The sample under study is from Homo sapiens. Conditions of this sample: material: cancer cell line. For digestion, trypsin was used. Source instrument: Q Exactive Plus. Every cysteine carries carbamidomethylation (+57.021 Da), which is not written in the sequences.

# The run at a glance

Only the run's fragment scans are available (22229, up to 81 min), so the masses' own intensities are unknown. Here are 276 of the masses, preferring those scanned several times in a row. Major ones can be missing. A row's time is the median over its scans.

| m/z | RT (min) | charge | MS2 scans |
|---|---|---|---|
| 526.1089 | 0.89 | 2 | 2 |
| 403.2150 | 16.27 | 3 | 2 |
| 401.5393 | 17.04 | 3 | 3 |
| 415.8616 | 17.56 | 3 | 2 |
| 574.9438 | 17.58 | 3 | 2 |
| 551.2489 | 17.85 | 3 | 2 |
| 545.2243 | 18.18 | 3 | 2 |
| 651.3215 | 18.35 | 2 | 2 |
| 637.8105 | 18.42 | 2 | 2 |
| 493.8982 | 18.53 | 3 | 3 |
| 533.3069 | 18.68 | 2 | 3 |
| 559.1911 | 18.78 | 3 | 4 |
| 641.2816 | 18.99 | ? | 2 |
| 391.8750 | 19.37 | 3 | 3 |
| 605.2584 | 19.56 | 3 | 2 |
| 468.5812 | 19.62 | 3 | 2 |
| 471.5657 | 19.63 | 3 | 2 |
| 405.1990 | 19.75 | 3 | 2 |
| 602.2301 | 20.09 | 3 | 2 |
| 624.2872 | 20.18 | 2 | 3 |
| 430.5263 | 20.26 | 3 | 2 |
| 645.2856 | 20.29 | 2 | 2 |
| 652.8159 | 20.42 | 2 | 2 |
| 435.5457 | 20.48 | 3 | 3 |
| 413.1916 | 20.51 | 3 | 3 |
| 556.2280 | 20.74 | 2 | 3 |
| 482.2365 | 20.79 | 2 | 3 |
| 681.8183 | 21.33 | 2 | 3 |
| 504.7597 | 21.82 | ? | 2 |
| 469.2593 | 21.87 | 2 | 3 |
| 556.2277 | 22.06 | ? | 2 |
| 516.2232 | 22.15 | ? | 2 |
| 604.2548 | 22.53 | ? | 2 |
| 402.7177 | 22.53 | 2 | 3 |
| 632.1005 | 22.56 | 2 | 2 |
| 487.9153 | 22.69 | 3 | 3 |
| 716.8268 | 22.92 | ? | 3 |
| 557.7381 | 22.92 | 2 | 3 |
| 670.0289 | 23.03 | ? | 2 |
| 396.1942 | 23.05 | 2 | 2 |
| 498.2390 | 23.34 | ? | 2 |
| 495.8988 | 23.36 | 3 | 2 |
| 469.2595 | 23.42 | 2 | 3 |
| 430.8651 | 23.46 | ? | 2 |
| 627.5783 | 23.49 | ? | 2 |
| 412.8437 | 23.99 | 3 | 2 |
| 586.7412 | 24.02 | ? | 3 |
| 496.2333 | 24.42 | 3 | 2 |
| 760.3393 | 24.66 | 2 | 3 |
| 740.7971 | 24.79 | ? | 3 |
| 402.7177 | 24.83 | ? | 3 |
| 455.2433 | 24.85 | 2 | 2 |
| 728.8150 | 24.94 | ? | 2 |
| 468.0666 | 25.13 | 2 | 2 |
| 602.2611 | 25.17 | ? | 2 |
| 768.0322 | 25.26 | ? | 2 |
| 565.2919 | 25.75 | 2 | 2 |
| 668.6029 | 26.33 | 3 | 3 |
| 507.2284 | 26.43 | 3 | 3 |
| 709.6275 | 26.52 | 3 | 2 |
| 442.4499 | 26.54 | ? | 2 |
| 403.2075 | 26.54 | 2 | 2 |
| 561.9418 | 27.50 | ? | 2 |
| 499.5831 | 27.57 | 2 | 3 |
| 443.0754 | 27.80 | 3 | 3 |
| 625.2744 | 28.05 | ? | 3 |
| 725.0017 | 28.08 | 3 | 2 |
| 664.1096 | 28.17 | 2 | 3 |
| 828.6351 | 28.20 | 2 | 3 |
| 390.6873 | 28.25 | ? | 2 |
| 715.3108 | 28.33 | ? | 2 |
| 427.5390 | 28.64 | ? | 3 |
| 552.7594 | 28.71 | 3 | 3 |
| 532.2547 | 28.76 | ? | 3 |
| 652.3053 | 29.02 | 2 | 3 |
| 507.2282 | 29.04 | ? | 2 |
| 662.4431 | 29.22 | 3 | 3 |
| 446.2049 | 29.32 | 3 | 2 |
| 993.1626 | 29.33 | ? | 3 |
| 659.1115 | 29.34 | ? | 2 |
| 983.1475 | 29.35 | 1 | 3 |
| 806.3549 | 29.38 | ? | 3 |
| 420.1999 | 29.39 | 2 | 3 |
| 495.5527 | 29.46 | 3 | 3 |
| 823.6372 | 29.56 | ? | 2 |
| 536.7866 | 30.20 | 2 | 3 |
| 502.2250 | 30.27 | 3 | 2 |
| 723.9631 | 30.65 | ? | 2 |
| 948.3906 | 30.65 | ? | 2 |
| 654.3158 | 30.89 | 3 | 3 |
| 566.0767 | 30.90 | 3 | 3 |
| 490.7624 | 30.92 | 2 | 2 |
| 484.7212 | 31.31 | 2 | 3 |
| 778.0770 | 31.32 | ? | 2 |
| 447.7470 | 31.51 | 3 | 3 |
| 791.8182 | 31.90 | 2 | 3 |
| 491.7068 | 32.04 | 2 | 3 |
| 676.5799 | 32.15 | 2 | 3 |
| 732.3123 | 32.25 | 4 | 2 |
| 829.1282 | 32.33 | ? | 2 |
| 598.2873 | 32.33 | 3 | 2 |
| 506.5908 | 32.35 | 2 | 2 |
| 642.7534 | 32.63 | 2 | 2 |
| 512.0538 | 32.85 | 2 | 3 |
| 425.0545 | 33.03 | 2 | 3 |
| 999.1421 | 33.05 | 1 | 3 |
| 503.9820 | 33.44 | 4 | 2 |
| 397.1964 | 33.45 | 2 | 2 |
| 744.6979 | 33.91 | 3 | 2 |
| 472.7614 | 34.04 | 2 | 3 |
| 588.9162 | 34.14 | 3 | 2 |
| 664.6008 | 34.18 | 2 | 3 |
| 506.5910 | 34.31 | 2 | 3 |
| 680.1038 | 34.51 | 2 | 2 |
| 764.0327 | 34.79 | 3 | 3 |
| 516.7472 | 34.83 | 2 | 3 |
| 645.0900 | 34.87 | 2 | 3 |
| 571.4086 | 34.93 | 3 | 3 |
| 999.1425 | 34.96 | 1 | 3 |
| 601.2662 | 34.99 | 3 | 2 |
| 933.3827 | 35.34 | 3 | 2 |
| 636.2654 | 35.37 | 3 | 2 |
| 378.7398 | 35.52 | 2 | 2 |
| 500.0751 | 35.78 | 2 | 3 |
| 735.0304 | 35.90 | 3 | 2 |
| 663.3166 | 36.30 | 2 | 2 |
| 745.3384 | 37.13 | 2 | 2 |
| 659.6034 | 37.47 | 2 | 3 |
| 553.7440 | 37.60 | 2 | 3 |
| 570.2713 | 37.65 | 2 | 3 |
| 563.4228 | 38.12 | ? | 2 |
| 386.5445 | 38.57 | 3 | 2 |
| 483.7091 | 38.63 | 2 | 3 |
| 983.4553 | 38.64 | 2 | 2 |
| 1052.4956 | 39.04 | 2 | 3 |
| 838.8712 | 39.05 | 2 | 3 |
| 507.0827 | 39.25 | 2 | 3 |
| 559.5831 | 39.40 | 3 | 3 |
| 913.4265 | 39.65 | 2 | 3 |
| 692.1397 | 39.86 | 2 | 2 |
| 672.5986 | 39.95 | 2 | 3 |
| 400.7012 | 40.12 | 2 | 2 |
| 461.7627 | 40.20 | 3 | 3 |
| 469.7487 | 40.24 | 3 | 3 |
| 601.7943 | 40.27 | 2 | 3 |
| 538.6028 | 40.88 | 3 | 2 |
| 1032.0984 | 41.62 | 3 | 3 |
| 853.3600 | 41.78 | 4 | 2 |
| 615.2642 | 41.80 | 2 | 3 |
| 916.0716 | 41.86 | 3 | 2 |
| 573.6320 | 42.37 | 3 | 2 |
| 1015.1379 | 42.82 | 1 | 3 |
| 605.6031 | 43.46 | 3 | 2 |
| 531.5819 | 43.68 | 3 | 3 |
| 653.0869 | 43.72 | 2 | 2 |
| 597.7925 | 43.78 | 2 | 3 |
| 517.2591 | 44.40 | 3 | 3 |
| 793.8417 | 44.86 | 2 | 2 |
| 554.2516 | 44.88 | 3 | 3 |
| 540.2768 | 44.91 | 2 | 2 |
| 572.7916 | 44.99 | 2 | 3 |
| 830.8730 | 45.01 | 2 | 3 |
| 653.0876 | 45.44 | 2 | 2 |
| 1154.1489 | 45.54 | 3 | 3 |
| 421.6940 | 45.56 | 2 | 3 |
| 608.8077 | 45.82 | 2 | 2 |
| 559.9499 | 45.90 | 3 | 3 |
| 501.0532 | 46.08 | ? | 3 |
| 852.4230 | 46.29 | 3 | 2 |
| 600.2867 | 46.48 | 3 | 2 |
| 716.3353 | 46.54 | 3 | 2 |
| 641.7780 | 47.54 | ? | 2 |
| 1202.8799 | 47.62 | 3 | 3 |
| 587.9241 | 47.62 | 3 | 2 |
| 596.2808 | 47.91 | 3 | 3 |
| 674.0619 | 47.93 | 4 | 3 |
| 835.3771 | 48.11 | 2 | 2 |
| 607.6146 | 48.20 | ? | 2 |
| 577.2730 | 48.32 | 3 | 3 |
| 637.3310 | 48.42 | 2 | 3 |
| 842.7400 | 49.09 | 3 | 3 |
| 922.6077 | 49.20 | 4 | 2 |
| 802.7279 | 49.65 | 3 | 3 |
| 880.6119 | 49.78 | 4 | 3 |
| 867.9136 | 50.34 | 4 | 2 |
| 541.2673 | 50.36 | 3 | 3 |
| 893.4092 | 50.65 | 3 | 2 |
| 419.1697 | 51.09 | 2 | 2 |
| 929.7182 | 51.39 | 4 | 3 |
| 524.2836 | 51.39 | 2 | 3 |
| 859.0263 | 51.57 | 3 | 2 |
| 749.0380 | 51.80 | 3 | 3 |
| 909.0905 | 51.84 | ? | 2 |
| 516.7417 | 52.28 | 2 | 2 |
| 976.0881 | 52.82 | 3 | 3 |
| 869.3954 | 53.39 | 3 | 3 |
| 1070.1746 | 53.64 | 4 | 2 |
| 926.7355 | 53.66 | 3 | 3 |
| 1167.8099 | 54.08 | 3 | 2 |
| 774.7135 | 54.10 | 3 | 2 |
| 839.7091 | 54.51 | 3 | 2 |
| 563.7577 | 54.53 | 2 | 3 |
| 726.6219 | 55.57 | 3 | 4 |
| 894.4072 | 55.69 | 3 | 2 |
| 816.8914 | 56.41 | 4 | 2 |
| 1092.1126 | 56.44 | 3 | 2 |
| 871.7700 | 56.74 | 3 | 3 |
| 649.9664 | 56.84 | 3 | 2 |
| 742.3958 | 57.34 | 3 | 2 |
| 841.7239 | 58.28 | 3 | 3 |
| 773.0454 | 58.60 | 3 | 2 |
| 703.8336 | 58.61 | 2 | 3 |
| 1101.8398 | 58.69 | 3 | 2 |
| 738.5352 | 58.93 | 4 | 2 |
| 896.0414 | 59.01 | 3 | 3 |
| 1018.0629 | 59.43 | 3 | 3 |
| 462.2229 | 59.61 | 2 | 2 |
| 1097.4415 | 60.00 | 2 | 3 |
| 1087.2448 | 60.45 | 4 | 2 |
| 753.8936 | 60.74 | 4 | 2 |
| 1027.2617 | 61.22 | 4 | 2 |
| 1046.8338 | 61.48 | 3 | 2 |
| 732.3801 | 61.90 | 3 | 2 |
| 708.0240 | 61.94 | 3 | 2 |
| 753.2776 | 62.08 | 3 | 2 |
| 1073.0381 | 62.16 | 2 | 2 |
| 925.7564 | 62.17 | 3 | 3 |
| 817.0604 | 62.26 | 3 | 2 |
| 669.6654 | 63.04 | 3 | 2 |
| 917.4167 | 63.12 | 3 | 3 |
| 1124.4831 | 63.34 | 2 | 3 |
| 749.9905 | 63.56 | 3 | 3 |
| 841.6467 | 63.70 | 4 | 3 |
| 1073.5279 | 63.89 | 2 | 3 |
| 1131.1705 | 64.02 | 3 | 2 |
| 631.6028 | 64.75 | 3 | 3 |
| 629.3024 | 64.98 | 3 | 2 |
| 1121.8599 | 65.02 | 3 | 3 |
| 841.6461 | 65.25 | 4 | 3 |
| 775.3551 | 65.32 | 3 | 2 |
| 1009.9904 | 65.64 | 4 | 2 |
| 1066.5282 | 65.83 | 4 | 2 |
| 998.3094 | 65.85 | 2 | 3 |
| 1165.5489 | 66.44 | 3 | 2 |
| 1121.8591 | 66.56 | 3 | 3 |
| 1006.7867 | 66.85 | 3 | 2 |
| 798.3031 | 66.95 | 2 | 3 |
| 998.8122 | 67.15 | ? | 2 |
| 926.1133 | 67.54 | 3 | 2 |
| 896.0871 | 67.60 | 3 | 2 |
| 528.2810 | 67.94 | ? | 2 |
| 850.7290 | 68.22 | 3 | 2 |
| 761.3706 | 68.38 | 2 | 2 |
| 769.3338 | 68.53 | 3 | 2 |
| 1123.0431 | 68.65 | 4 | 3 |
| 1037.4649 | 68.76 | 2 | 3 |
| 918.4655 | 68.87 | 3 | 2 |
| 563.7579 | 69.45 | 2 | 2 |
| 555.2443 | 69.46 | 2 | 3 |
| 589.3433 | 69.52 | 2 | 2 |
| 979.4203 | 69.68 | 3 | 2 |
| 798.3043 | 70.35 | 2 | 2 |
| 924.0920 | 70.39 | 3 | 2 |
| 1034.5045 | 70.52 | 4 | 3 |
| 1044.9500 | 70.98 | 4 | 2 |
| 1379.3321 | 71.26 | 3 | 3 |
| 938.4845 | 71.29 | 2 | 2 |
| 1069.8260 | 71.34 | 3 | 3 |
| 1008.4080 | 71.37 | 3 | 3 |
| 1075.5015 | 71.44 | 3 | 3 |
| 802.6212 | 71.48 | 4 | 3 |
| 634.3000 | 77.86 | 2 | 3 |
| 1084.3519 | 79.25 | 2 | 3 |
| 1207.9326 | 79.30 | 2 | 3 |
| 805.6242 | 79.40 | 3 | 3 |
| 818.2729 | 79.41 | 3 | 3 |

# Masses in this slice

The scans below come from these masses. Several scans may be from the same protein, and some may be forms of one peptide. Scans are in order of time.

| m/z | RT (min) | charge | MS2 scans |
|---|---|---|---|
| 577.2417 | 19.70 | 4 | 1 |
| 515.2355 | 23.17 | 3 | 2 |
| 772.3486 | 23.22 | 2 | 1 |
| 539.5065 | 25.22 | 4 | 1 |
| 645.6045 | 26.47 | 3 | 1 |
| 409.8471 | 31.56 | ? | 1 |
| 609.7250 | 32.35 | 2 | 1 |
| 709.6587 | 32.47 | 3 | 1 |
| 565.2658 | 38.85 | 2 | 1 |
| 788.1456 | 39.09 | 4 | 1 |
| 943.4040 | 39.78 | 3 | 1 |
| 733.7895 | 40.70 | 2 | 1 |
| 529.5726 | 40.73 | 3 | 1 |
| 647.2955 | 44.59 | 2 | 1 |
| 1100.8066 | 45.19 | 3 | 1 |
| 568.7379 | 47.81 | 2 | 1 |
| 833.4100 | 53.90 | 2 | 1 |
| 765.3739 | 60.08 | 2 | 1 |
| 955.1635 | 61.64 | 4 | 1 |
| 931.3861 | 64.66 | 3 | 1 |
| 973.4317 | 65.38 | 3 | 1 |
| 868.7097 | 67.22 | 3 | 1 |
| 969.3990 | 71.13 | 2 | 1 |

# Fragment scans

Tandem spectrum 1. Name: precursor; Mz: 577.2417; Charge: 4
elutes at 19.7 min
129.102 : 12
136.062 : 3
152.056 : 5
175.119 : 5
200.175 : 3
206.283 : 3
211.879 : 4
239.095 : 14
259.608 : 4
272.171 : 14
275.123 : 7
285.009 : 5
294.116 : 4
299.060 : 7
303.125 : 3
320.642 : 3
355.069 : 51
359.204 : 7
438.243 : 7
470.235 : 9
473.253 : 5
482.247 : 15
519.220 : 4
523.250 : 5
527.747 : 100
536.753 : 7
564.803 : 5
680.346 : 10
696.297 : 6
Assignment: no reliable match

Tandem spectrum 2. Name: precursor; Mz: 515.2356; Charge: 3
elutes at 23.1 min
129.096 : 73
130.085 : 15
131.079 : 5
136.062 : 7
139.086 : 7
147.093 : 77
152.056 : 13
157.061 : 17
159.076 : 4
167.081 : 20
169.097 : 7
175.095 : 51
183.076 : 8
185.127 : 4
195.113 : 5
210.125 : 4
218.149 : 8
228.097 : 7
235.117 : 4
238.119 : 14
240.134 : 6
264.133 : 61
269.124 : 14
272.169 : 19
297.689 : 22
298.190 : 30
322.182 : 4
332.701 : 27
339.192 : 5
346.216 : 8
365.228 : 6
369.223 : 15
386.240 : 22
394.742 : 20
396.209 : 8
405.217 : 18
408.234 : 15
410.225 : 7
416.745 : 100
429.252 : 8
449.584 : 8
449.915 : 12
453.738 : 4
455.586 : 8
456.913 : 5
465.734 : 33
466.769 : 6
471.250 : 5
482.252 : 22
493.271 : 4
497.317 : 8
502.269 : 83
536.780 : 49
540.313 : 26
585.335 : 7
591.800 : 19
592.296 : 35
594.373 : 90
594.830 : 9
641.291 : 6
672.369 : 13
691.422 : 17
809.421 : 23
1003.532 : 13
Assignment: SSAQS[Phospho]PPHSAGAPAAK, probable; else SS[Phospho]AQSPPHSAGAPAAK, unlikely
The doubt is over which residue is modified.
From: Histone-lysine N-methyltransferase 2C (KMT2C, Q8NEZ4)
Peak identities for the first candidate: [(502.269, "y11²⁺"), (536.780, "y12-H3PO4²⁺"), (809.421, "y9"), (386.240, "y4"), (405.217, "y9²⁺"), (157.061, "b2-H2O"), (130.085, "y1-NH3"), (1003.532, "y11"), (672.369, "y8"), (218.149, "y2"), (396.209, "y9-H2O²⁺"), (228.097, "b3-H2O"), (585.335, "y7"), (240.134, "internal-APA"), (453.738, "y10²⁺")]

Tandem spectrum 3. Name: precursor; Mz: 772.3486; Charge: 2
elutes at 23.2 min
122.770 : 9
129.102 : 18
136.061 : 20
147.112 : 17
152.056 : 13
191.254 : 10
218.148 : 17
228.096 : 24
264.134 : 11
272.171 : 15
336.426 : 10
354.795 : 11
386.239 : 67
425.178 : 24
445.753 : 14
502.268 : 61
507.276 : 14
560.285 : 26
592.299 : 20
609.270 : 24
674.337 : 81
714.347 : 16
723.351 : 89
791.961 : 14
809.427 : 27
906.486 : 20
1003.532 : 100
Same neutral mass as scan 2, at another charge and at about the same time. Shared peaks include scan 2's y2, y4, y9, y11 and y11²⁺.
Assignment: SSAQS[Phospho]PPHSAGAPAAK, possible; else S[Phospho]SAQSPPHSAGAPAAK, unlikely; else SS[Phospho]AQSPPHSAGAPAAK, unlikely
The doubt is over which residue is modified.
From: Histone-lysine N-methyltransferase 2C (KMT2C, Q8NEZ4)
Peak identities for the first candidate: [(1003.532, "y11"), (723.351, "precursor-H3PO4²⁺"), (386.239, "y4"), (502.268, "y11²⁺"), (809.427, "y9"), (228.096, "b3-H2O"), (906.486, "y10"), (129.102, "y1-H2O"), (218.148, "y2"), (147.112, "y1")]

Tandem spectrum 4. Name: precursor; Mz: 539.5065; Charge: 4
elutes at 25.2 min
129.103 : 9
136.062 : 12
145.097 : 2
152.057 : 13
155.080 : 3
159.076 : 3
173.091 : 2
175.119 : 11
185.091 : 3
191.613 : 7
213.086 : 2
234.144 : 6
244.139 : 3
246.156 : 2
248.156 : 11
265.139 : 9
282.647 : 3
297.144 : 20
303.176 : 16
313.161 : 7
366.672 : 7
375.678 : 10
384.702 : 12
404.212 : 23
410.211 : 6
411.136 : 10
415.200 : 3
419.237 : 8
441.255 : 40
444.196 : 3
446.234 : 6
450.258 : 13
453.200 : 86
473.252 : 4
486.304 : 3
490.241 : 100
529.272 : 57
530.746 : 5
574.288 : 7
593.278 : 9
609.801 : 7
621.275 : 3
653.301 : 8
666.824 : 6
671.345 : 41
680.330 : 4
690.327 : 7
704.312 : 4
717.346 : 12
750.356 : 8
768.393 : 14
Assignment: SRS[Phospho]PITTNHRPSPDPEQR, probable
From: Transcription factor ETV6 (ETV6, P41212)
Peak identities: [(529.272, "y4"), (303.176, "y2"), (717.346, "y12²⁺"), (175.119, "y1"), (411.136, "b3"), (265.139, "y4²⁺"), (593.278, "a5"), (313.161, "b3-H3PO4"), (609.801, "y10²⁺"), (410.211, "b4-H3PO4"), (666.824, "y11²⁺"), (704.312, "b6-H2O"), (621.275, "b5"), (244.139, "b2")]

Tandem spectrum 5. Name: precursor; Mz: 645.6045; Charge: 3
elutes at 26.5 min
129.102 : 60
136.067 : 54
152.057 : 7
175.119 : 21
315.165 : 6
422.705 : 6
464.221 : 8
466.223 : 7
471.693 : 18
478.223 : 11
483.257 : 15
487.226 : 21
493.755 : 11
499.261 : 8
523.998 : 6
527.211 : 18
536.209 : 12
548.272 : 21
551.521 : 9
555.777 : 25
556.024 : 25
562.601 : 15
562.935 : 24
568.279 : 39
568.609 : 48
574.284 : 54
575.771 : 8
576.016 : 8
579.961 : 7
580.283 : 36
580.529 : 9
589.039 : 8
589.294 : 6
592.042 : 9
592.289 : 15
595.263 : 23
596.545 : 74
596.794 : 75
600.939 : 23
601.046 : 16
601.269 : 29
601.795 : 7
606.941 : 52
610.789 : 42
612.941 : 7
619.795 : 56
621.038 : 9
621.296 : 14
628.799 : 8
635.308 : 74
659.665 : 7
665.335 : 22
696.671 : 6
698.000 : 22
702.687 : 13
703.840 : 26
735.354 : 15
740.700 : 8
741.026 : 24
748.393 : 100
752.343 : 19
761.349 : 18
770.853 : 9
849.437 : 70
Assignment: KADS[Phospho]VSS[Phospho]NHTLSSNATR, possible; else KADS[Phospho]VS[Phospho]SNHTLSSNATR, possible
The doubt is over which residue is modified.
From: Neurotensin receptor type 1 (NTSR1, P30989)
Peak identities for the first candidate: [(748.393, "y7"), (635.308, "y6"), (849.437, "y8"), (548.272, "y5"), (175.119, "y1"), (483.257, "b5-H3PO4"), (493.755, "y9²⁺"), (628.799, "y12-H3PO4²⁺"), (612.941, "precursor-H3PO4³⁺"), (315.165, "b3")]

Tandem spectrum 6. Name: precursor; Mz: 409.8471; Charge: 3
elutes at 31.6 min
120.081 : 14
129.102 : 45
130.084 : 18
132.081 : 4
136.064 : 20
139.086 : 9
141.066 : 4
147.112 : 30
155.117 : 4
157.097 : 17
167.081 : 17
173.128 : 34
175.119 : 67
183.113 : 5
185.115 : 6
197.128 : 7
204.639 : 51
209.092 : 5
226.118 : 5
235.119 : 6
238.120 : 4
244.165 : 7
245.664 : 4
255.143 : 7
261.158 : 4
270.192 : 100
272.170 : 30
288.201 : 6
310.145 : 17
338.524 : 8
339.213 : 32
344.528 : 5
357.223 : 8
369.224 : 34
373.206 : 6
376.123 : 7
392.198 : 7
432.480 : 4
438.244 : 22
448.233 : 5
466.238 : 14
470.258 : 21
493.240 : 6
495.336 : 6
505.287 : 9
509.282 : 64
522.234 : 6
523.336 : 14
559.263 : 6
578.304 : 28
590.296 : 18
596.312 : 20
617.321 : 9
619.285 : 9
Assignment: RLS[Phospho]PSAS[Phospho]PPR, likely; else RLSPS[Phospho]AS[Phospho]PPR, unlikely
The doubt is over which residue is modified.
From: Serine/arginine repetitive matrix protein 1 (SRRM1, Q8IYB3)
Peak identities for the first candidate: [(270.192, "b2"), (175.119, "y1"), (509.282, "y5-H3PO4"), (369.224, "y3"), (339.213, "b3-H3PO4"), (272.170, "y2"), (438.244, "y4-H3PO4"), (596.312, "y6-H3PO4"), (255.143, "y2-NH3"), (185.115, "y3²⁺")]

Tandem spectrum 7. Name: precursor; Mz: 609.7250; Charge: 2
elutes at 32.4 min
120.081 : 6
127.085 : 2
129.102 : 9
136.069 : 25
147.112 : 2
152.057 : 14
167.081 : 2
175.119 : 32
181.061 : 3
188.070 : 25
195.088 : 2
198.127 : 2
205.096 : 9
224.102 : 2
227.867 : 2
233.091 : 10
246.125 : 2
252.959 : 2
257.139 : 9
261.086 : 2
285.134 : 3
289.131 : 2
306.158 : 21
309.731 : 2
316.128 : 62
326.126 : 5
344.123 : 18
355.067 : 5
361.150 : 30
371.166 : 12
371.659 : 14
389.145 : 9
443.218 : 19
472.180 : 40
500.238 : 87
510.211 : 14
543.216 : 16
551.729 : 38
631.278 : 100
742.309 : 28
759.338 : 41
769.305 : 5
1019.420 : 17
Assignment: ES[Phospho]YQMGHMR, probable; else ESY[Phospho]QMGHMR, unlikely
The doubt is over which residue is modified.
From: Disintegrin and metalloproteinase domain-containing protein 10 (ADAM10, O14672)
Peak identities for the first candidate: [(631.278, "y5"), (500.238, "y4"), (759.338, "y6"), (175.119, "y1"), (742.309, "y6-NH3"), (306.158, "y2"), (443.218, "y3"), (371.659, "y6-NH3²⁺"), (326.126, "internal-MGH"), (289.131, "y2-NH3"), (195.088, "internal-GH")]

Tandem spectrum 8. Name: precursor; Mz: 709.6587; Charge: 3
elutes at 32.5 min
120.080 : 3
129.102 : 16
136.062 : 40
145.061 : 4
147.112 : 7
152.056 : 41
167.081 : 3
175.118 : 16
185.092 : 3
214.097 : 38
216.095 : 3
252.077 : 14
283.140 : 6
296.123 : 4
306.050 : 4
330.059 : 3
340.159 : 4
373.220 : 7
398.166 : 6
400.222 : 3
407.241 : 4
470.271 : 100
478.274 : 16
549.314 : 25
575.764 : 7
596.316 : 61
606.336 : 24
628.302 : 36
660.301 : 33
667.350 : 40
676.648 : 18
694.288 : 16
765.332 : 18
Assignment: GLVHAAGPGQDSGSQAGS[Phospho]PPTR, probable
From: Mitochondrial potassium channel (CCDC51, Q96ER9)
Peak identities: [(470.271, "y4"), (596.316, "y6-H3PO4"), (667.350, "y7-H3PO4"), (549.314, "b6"), (606.336, "b7"), (765.332, "y7"), (175.118, "y1"), (694.288, "y6"), (478.274, "b5"), (373.220, "y3"), (283.140, "internal-PGQ"), (398.166, "internal-PGQD"), (407.241, "b4"), (340.159, "internal-GPGQ"), (145.061, "internal-SG")]

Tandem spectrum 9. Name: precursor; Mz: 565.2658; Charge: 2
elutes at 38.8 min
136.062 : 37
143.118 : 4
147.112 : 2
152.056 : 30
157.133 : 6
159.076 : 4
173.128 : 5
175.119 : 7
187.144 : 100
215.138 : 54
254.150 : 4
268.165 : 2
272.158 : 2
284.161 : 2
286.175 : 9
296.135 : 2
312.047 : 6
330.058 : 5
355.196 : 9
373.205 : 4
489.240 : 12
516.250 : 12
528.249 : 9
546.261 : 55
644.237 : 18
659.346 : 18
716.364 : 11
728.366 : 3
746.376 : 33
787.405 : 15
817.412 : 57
Assignment: TLASLGGTSS[Phospho]R, possible; else TLASLGGTS[Phospho]SR, unlikely; else TLASLGGT[Phospho]SSR, unlikely
The doubt is over which residue is modified.
From: Leucine-rich repeat flightless-interacting protein 1 (LRRFIP1, Q32MZ4)
Peak identities for the first candidate: [(187.144, "a2"), (817.412, "y9-H3PO4"), (546.261, "y6-H3PO4"), (215.138, "b2"), (746.376, "y8-H3PO4"), (644.237, "y6"), (659.346, "y7-H3PO4"), (489.240, "y5-H3PO4"), (286.175, "b3"), (355.196, "b4-H2O"), (175.119, "y1"), (254.150, "internal-LAS-H2O"), (159.076, "internal-AS"), (373.205, "b4"), (268.165, "b3-H2O"), (272.158, "internal-LAS")]

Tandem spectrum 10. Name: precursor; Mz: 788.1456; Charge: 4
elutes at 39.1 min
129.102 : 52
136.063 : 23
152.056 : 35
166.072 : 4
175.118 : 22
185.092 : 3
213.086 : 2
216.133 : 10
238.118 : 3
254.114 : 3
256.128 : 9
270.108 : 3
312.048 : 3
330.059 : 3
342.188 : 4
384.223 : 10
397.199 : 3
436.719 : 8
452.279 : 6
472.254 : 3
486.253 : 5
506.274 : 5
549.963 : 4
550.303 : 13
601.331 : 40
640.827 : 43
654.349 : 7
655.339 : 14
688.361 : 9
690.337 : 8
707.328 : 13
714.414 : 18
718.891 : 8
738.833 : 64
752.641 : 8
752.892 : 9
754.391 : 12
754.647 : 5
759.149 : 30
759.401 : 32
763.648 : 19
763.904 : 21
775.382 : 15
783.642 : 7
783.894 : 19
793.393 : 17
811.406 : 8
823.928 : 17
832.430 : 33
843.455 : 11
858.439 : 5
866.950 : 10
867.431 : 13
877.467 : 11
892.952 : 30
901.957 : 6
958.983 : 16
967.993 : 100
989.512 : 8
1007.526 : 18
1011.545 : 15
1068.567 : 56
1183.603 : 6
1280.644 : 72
Assignment: QGRPSPTSPVKPSS[Phospho]PASKPDGPAELPLTDR, probable; else QGRPSPTSPVKPS[Phospho]SPASKPDGPAELPLTDR, unlikely
The doubt is over which residue is modified.
From: Rap guanine nucleotide exchange factor 1 (RAPGEF1, Q13905)
Peak identities for the first candidate: [(1280.644, "y12"), (1068.567, "y10"), (640.827, "y12²⁺"), (601.331, "y5"), (832.430, "y16²⁺"), (175.118, "y1"), (763.904, "precursor-H3PO4⁴⁺ M+1"), (783.894, "precursor-H2O⁴⁺ M+1"), (763.648, "precursor-H3PO4⁴⁺"), (1007.526, "b10"), (714.414, "y6"), (823.928, "y16-NH3²⁺"), (793.393, "b8-H2O"), (958.983, "y19-H3PO4²⁺"), (1011.545, "y9"), (843.455, "y7"), (384.223, "internal-PASK"), (216.133, "internal-SK"), (866.950, "y17-H3PO4²⁺"), (256.128, "internal-PAS"), (811.406, "b8"), (989.512, "b10-H2O"), (783.642, "precursor-H2O⁴⁺"), (1183.603, "y11"), (506.274, "y9²⁺"), (342.188, "b3"), (185.092, "internal-PS"), (397.199, "b8-H2O²⁺"), (238.118, "internal-PAS-H2O"), (270.108, "internal-PDG"), (213.086, "internal-PD")]

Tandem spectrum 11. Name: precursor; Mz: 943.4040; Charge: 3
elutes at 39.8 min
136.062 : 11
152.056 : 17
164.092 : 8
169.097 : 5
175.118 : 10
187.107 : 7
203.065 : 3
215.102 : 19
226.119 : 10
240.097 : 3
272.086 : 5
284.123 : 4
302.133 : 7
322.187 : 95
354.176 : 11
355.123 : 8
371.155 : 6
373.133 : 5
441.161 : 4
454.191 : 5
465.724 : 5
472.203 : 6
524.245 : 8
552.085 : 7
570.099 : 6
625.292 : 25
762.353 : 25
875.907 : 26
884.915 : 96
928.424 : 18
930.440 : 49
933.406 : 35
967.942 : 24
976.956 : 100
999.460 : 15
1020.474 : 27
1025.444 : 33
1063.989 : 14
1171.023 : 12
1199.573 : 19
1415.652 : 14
Assignment: VDSSTNSSPSPQQSESLS[Phospho]PAHTSDFR, confident
From: B-cell CLL/lymphoma 7 protein family member B (BCL7B, Q9BQE9)
Peak identities: [(976.956, "y18-H3PO4²⁺"), (884.915, "y16-H3PO4²⁺"), (322.187, "y2"), (930.440, "y8"), (1020.474, "y19-H3PO4²⁺"), (762.353, "y6"), (625.292, "y5"), (215.102, "b2"), (1199.573, "y11-H3PO4"), (928.424, "y17-H3PO4²⁺"), (999.460, "y9-H3PO4"), (1063.989, "y20-H3PO4²⁺"), (1415.652, "y13-H3PO4"), (354.176, "internal-PQQ"), (175.118, "y1"), (226.119, "internal-PQ"), (524.245, "y4"), (302.133, "b3"), (187.107, "a2"), (371.155, "b4-H2O"), (472.203, "b5-H2O"), (169.097, "internal-PA"), (465.724, "y8²⁺"), (284.123, "b3-H2O"), (203.065, "internal-DS")]

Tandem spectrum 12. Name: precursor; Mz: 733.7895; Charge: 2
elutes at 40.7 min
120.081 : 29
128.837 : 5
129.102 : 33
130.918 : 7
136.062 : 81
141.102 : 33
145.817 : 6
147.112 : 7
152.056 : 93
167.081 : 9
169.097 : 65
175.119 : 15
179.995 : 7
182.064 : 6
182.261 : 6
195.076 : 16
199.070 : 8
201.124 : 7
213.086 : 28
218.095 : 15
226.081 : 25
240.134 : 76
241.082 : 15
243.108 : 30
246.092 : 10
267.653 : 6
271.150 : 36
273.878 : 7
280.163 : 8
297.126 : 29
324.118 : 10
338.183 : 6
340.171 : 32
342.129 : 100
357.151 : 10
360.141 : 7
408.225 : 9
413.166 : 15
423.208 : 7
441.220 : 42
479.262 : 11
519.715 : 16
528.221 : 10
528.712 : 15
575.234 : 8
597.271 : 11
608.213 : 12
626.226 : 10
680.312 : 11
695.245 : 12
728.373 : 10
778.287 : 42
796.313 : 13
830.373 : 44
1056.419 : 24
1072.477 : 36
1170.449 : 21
Assignment: RNS[Phospho]TSSTNQNMF, probable
From: GATOR1 complex protein DEPDC5 (DEPDC5, O75140)
Peak identities: [(830.373, "b8-H3PO4"), (441.220, "b4-H3PO4"), (271.150, "b2"), (1072.477, "b10-H3PO4"), (340.171, "b3-H3PO4"), (120.081, "imm. F"), (297.126, "y2"), (1170.449, "b10"), (528.712, "b9²⁺"), (695.245, "b6-H2O"), (608.213, "b5-H2O"), (626.226, "b5"), (357.151, "internal-NQN")]

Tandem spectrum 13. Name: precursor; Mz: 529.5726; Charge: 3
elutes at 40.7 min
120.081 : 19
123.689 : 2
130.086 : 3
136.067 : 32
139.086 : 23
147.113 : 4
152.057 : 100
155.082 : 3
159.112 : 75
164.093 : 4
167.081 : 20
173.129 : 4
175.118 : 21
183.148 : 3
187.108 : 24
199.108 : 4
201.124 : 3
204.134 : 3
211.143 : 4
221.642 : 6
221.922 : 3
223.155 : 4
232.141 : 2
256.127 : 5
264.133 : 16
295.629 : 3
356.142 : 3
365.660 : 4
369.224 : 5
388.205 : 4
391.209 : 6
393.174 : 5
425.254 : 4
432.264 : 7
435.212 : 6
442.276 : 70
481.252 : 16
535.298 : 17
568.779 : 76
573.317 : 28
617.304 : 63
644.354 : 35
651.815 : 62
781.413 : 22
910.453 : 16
Assignment: SVS[Phospho]PPEEHAMPIGR, confident
From: Transcription factor ETV6 (ETV6, P41212)
Peak identities: [(568.779, "y10²⁺"), (159.112, "a2"), (442.276, "y4"), (617.304, "y11²⁺"), (651.815, "y12-H3PO4²⁺"), (644.354, "y6"), (573.317, "y5"), (187.108, "b2"), (781.413, "y7"), (175.118, "y1"), (910.453, "y8"), (391.209, "y7²⁺"), (221.642, "y4²⁺"), (256.127, "b3-H3PO4"), (425.254, "y4-NH3"), (211.143, "internal-PI"), (183.148, "internal-PI-CO"), (232.141, "y2")]

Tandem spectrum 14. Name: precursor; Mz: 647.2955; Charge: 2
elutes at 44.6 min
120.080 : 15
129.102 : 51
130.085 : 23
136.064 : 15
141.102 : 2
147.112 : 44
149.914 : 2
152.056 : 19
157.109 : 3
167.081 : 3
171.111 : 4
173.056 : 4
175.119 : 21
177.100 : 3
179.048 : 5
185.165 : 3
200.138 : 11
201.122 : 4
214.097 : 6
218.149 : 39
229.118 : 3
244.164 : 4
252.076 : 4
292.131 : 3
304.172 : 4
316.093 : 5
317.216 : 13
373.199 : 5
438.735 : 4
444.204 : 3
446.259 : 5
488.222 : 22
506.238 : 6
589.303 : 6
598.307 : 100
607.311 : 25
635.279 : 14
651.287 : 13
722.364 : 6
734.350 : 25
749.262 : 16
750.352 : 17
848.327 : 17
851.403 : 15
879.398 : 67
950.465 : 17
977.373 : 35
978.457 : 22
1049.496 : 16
Assignment: RFS[Phospho]DYVEVAK, confident
From: Phosphatase and actin regulator 3 (PHACTR3, Q96KR7)
Peak identities: [(598.307, "precursor-H3PO4²⁺"), (879.398, "b7-H3PO4"), (129.102, "y1-H2O"), (147.112, "y1"), (218.149, "y2"), (977.373, "b7"), (130.085, "y1-NH3"), (978.457, "b8-H3PO4"), (488.222, "b4-H3PO4"), (848.327, "b6"), (750.352, "b6-H3PO4"), (749.262, "b5"), (1049.496, "b9-H3PO4"), (120.080, "imm. F"), (317.216, "y3"), (651.287, "b5-H3PO4"), (200.138, "y2-H2O"), (373.199, "b3-H3PO4"), (446.259, "y4"), (201.122, "y2-NH3"), (304.172, "b2"), (171.111, "internal-VA"), (229.118, "internal-VE")]

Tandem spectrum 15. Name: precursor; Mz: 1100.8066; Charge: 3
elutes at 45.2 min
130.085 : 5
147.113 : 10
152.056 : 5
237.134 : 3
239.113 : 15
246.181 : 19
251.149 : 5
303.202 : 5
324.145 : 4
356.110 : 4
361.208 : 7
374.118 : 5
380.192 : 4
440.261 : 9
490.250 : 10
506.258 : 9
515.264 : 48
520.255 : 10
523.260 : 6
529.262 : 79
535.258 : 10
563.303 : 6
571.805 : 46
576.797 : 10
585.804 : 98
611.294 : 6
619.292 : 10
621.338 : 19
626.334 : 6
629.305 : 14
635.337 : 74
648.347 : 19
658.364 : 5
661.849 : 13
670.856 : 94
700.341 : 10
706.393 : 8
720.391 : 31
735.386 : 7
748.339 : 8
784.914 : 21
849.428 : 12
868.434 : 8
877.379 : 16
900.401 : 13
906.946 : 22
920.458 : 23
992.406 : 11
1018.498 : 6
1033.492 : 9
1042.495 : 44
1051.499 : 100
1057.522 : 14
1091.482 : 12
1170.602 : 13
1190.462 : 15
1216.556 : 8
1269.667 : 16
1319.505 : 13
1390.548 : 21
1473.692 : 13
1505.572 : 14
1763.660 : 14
Assignment: GSGPVHISGQHLVAVEEDAES[Phospho]EDEEEEDVK, confident
From: Nucleophosmin (NPM1, P06748)
Peak identities: [(585.804, "b12²⁺"), (670.856, "b14²⁺"), (529.262, "b11²⁺"), (635.337, "b13²⁺"), (720.391, "b15²⁺"), (920.458, "b10"), (906.946, "b18²⁺"), (1390.548, "y12-H3PO4"), (784.914, "b16²⁺"), (648.347, "b7"), (246.181, "y2"), (877.379, "y7"), (1269.667, "b13"), (1190.462, "y10-H3PO4"), (1763.660, "y15-H3PO4"), (1057.522, "b11"), (1505.572, "y13-H3PO4"), (661.849, "b14-H2O²⁺"), (1170.602, "b12"), (1319.505, "y11-H3PO4"), (849.428, "b17²⁺"), (992.406, "y8"), (535.258, "b6"), (520.255, "b11-H2O²⁺"), (576.797, "b12-H2O²⁺"), (147.113, "y1"), (490.250, "y4"), (619.292, "y5"), (748.339, "y6"), (361.208, "y3"), (626.334, "b13-H2O²⁺"), (251.149, "internal-HI"), (374.118, "internal-EED"), (130.085, "y1-NH3"), (380.192, "b5-H2O"), (356.110, "internal-EED-H2O"), (237.134, "internal-VH")]

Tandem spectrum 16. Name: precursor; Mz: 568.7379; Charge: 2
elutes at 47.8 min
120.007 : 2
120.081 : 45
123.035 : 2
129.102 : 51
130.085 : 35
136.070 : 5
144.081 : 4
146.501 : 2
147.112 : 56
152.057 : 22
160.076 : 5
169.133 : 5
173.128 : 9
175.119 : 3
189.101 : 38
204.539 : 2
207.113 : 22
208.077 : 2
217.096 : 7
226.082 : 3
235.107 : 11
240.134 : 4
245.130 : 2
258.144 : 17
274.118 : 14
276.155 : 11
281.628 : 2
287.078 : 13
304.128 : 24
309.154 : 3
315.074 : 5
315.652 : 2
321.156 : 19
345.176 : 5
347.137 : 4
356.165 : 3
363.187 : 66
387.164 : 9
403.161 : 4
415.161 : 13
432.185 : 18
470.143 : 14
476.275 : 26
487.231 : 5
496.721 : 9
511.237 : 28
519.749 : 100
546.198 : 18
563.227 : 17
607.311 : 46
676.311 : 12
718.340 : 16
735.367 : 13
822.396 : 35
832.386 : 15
Assignment: S[Phospho]FSQMISEK, confident
From: Unconventional myosin-IXb (MYO9B, Q13459)
Peak identities: [(519.749, "precursor-H3PO4²⁺"), (363.187, "y3"), (147.112, "y1"), (129.102, "y1-H2O"), (607.311, "y5"), (120.081, "imm. F"), (822.396, "y7"), (130.085, "y1-NH3"), (476.275, "y4"), (304.128, "b3-H3PO4"), (207.113, "internal-FS-CO"), (432.185, "b4-H3PO4"), (258.144, "y2-H2O"), (563.227, "b5-H3PO4"), (718.340, "y6-NH3"), (735.367, "y6"), (287.078, "a2"), (676.311, "b6-H3PO4"), (276.155, "y2"), (235.107, "internal-FS"), (217.096, "b2-H3PO4"), (345.176, "y3-H2O"), (315.074, "b2"), (347.137, "internal-SQM"), (245.130, "internal-MI")]

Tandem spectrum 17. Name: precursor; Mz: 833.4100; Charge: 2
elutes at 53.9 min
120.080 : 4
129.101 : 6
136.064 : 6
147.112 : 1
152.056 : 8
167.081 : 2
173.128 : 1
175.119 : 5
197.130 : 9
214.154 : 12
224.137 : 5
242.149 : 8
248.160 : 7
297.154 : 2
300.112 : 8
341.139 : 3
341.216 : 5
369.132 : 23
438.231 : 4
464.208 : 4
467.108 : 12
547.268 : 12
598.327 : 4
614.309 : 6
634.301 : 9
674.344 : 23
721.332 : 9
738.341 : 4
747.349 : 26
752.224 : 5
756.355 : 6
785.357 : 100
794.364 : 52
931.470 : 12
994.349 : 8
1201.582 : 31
Assignment: QLVGGLS[Phospho]PLSSPSDTK, confident
From: Apoptotic chromatin condensation inducer in the nucleus (ACIN1, Q9UKV3)
Peak identities: [(547.268, "y5"), (931.470, "y9"), (214.154, "a2"), (634.301, "y6"), (721.332, "y7"), (242.149, "b2"), (248.160, "y2"), (614.309, "y13-H3PO4²⁺"), (129.101, "y1-H2O"), (341.216, "b3"), (224.137, "b2-H2O"), (438.231, "b5-NH3"), (147.112, "y1")]

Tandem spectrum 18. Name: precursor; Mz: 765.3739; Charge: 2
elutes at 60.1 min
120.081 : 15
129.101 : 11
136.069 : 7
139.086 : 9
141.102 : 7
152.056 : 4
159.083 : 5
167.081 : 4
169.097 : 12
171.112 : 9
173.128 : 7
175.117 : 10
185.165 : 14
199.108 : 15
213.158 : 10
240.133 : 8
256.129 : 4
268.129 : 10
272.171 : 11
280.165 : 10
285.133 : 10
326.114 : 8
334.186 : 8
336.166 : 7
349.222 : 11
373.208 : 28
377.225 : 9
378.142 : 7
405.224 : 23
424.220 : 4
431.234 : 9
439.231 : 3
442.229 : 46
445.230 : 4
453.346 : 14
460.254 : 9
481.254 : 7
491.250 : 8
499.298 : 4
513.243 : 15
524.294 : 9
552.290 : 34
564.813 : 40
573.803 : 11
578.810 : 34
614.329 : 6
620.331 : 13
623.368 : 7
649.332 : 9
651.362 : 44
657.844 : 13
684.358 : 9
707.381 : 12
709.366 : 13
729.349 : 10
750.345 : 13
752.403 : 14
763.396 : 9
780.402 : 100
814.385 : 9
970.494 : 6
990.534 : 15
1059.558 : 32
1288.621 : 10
Assignment: APVHFVEPLS[Phospho]PTGV, confident
From: Calmodulin-regulated spectrin-associated protein 1 (CAMSAP1, Q5T5Y3)
Peak identities: [(780.402, "b7"), (442.229, "y5-H3PO4"), (651.362, "b6"), (578.810, "b11-H3PO4²⁺"), (552.290, "b5"), (1059.558, "b10-H3PO4"), (373.208, "y4"), (405.224, "b4"), (120.081, "imm. F"), (199.108, "internal-PT"), (990.534, "b9"), (513.243, "internal-HFVE"), (752.403, "a7"), (750.345, "y7"), (709.366, "internal-PVHFVE"), (657.844, "b13-H3PO4²⁺"), (169.097, "b2"), (285.133, "internal-HF"), (171.112, "internal-PT-CO"), (524.294, "a5"), (334.186, "internal-PVH"), (378.142, "internal-PLS[Phospho]"), (481.254, "internal-PVHF"), (141.102, "a2"), (623.368, "a6"), (256.129, "internal-PTG"), (439.231, "b8²⁺")]

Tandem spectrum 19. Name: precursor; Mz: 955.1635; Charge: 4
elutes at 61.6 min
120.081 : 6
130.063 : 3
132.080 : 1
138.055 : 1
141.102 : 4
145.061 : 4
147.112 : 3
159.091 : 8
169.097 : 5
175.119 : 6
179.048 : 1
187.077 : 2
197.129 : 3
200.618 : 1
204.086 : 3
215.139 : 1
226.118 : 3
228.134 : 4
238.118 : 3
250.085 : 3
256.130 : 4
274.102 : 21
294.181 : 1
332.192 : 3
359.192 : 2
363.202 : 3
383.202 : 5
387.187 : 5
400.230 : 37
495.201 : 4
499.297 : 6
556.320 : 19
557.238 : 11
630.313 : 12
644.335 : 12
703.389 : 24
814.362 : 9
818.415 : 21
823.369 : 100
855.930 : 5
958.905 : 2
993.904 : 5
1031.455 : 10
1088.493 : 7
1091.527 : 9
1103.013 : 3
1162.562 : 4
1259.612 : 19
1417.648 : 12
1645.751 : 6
Assignment: SGEIPSEQHPGASAS[Phospho]PPCAS[Phospho]PPVSAPASWDFGVPQR, possible; else SGEIPSEQHPGAS[Phospho]ASPPCAS[Phospho]PPVSAPASWDFGVPQR, unlikely; else SGEIPS[Phospho]EQHPGASASPPCAS[Phospho]PPVSAPASWDFGVPQR, unlikely
The doubt is over which residue is modified.
From: Homeobox protein DLX-2 (DLX2, Q07687), if the peptide is right
Peak identities for the first candidate: [(400.230, "y3"), (703.389, "y6"), (818.415, "y7"), (274.102, "b3"), (556.320, "y5"), (1259.612, "y11"), (630.313, "y11²⁺"), (557.238, "internal-PASWD"), (1091.527, "y9"), (159.091, "imm. W"), (499.297, "y4"), (175.119, "y1"), (120.081, "imm. F"), (169.097, "internal-AP"), (855.930, "y16²⁺"), (383.202, "y3-NH3"), (387.187, "b4"), (256.130, "internal-SAP"), (145.061, "b2"), (1162.562, "y10"), (141.102, "internal-AP-CO"), (238.118, "internal-SAP-H2O"), (226.118, "internal-PQ"), (197.129, "internal-PV"), (359.192, "a4"), (294.181, "internal-PPV"), (200.618, "y3²⁺")]

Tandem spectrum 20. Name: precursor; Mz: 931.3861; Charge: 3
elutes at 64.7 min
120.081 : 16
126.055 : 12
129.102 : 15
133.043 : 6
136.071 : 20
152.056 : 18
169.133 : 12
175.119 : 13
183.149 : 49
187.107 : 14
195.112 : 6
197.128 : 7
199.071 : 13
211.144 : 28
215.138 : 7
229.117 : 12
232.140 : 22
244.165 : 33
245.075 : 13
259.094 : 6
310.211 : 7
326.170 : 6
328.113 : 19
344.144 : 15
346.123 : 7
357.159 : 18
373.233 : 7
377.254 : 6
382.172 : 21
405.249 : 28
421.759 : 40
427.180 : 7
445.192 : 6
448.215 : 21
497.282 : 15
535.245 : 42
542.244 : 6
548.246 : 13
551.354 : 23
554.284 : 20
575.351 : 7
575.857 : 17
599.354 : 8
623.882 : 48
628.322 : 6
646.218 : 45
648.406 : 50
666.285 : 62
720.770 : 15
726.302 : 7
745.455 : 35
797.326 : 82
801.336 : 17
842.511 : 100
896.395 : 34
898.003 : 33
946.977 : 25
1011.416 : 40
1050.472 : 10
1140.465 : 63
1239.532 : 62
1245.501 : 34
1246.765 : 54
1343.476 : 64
Assignment: RGTS[Phospho]LMEDDEEPIVEDVMMSSEGR, likely; else RGT[Phospho]SLMEDDEEPIVEDVMMSSEGR, unlikely
The doubt is over which residue is modified.
From: Cohesin subunit SA-2 (STAG2, Q8N3U4)
Peak identities for the first candidate: [(797.326, "y7"), (1343.476, "b11"), (1140.465, "y10"), (666.285, "y6"), (1239.532, "y11"), (535.245, "y5"), (1011.416, "y9"), (896.395, "y8"), (1245.501, "b11-H3PO4"), (232.140, "y2"), (448.215, "y4"), (554.284, "internal-PIVED"), (344.144, "internal-VED"), (720.770, "b12²⁺"), (497.282, "b5-H3PO4"), (175.119, "y1"), (726.302, "b6"), (310.211, "internal-PIV"), (628.322, "b6-H3PO4")]

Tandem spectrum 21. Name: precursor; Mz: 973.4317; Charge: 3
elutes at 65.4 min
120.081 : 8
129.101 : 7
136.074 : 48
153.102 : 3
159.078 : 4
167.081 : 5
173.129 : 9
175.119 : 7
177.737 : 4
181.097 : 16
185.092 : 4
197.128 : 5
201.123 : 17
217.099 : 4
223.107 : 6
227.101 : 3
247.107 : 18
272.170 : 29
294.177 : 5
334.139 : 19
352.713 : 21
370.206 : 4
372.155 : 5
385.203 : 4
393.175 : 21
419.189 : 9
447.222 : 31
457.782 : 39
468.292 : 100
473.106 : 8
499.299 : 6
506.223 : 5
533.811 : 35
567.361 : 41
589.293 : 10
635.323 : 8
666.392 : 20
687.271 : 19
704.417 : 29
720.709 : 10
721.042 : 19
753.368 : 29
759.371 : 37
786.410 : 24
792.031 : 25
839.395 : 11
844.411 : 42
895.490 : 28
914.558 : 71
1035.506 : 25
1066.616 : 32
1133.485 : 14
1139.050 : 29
Assignment: ISYT[Phospho]PPES[Phospho]PVPSYASST[Phospho]PLHVPVPR, likely; else ISYT[Phospho]PPES[Phospho]PVPSYAS[Phospho]STPLHVPVPR, unlikely; else ISYT[Phospho]PPES[Phospho]PVPSYASS[Phospho]TPLHVPVPR, unlikely
The doubt is over which residue is modified.
From: Transcription factor ETV6 (ETV6, P41212), if the peptide is right
Peak identities for the first candidate: [(468.292, "y4"), (914.558, "y8"), (136.074, "imm. Y"), (844.411, "y15²⁺"), (567.361, "y5"), (457.782, "y8²⁺"), (447.222, "b4-H3PO4"), (704.417, "y6"), (272.170, "y2"), (352.713, "y6²⁺"), (687.271, "internal-PPES[Phospho]PV"), (201.123, "b2"), (1133.485, "b10-H3PO4"), (419.189, "internal-PSYA"), (173.129, "a2"), (635.323, "y11²⁺"), (175.119, "y1"), (499.299, "y9-H3PO4²⁺"), (197.128, "internal-PV"), (167.081, "internal-PS-H2O"), (506.223, "internal-PSYAS"), (185.092, "internal-PS"), (159.078, "internal-AS"), (227.101, "internal-PE")]

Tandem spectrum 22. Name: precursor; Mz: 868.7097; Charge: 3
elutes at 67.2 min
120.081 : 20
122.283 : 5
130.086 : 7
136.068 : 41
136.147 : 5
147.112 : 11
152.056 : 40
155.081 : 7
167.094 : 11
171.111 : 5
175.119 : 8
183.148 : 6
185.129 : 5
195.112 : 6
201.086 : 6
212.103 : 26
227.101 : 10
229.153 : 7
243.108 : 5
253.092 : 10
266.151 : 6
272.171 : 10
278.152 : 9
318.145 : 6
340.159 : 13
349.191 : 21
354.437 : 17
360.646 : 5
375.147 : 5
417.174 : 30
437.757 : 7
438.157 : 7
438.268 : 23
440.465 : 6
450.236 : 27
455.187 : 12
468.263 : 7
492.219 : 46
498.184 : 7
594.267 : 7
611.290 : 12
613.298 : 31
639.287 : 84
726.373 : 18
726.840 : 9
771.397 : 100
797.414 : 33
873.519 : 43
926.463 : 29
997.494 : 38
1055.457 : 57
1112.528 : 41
Assignment: GS[Phospho]IHDFPGFDPNQDAEALYTAMK, confident
From: Annexin A6 (ANXA6, P08133)
Peak identities: [(639.287, "b6-H3PO4"), (1055.457, "b10-H3PO4"), (492.219, "b5-H3PO4"), (1112.528, "y10"), (997.494, "y9"), (797.414, "y7"), (613.298, "y5"), (417.174, "internal-DFPG"), (926.463, "y8"), (450.236, "y4"), (212.103, "internal-PN"), (349.191, "y3"), (120.081, "imm. F"), (726.373, "y6"), (340.159, "internal-PNQ"), (455.187, "internal-DPNQ"), (147.112, "y1"), (253.092, "internal-HD"), (278.152, "y2"), (130.086, "y1-NH3"), (155.081, "internal-PG"), (201.086, "internal-AE"), (243.108, "internal-NQ"), (185.129, "internal-AL")]

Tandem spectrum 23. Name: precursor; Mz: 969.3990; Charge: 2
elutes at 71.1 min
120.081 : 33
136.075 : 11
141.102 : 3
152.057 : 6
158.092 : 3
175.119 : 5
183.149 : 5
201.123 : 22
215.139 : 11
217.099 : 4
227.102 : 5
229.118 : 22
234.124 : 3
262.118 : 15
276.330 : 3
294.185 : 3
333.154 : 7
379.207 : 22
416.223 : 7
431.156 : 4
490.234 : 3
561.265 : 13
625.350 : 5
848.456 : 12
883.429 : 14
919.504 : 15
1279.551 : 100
Assignment: DIFNAPS[Phospho]DDEEFVGFR, probable
From: Cell division cycle-associated 7-like protein (CDCA7L, Q96GN5)
Peak identities: [(1279.551, "y11-H3PO4"), (120.081, "imm. F"), (201.123, "a2"), (379.207, "y3"), (229.118, "b2"), (262.118, "internal-FN"), (883.429, "y7"), (561.265, "b5"), (333.154, "internal-FNA"), (625.350, "y5"), (175.119, "y1"), (158.092, "y1-NH3"), (490.234, "b4"), (234.124, "internal-FN-CO")]

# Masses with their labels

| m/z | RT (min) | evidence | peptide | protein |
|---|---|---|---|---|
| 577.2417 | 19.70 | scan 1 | unlabelled | - |
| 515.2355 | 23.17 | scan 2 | SSAQS[Phospho]PPHSAGAPAAK (site uncertain) | KMT2C |
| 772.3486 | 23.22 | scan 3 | SSAQS[Phospho]PPHSAGAPAAK (site uncertain) | KMT2C |
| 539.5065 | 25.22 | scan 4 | SRS[Phospho]PITTNHRPSPDPEQR | ETV6 |
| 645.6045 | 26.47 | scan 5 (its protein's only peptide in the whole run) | KADS[Phospho]VSS[Phospho]NHTLSSNATR (site uncertain) | NTSR1 (rests on one peptide) |
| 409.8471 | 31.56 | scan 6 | RLS[Phospho]PSAS[Phospho]PPR (site uncertain) | SRRM1 |
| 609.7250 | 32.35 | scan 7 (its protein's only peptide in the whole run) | ES[Phospho]YQMGHMR (site uncertain) | ADAM10 (rests on one peptide) |
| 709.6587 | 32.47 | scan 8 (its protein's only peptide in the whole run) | GLVHAAGPGQDSGSQAGS[Phospho]PPTR | CCDC51 (rests on one peptide) |
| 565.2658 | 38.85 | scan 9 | TLASLGGTSS[Phospho]R (site uncertain) | LRRFIP1 |
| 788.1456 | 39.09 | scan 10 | QGRPSPTSPVKPSS[Phospho]PASKPDGPAELPLTDR (site uncertain) | RAPGEF1 |
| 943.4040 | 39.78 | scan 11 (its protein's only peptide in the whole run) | VDSSTNSSPSPQQSESLS[Phospho]PAHTSDFR | BCL7B (rests on one peptide) |
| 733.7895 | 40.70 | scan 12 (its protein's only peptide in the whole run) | RNS[Phospho]TSSTNQNMF | DEPDC5 (rests on one peptide) |
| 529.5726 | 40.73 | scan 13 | SVS[Phospho]PPEEHAMPIGR | ETV6 |
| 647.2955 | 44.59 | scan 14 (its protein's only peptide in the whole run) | RFS[Phospho]DYVEVAK | PHACTR3 (rests on one peptide) |
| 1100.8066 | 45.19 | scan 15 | GSGPVHISGQHLVAVEEDAES[Phospho]EDEEEEDVK | NPM1 |
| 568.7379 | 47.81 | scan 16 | S[Phospho]FSQMISEK | MYO9B |
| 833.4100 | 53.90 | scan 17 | QLVGGLS[Phospho]PLSSPSDTK | ACIN1 |
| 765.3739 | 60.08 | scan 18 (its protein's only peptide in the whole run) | APVHFVEPLS[Phospho]PTGV | CAMSAP1 (rests on one peptide) |
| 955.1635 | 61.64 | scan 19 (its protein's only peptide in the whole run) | SGEIPSEQHPGASAS[Phospho]PPCAS[Phospho]PPVSAPASWDFGVPQR (only a guess) | DLX2, if the peptide is right (rests on one peptide) |
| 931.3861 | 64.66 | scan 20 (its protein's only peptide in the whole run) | RGTS[Phospho]LMEDDEEPIVEDVMMSSEGR (site uncertain) | STAG2 (rests on one peptide) |
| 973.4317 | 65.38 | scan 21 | ISYT[Phospho]PPES[Phospho]PVPSYASST[Phospho]PLHVPVPR (uncertain) | ETV6, if the peptide is right |
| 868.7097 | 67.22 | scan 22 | GS[Phospho]IHDFPGFDPNQDAEALYTAMK | ANXA6 |
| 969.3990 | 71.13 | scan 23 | DIFNAPS[Phospho]DDEEFVGFR | CDCA7L |

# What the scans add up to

- Scans 4 and 13: 2 peptides of Transcription factor ETV6 (ETV6, P41212). These scans cover residues 182-199 and 321-334 of its 452 residues. Scan 21 may belong here too.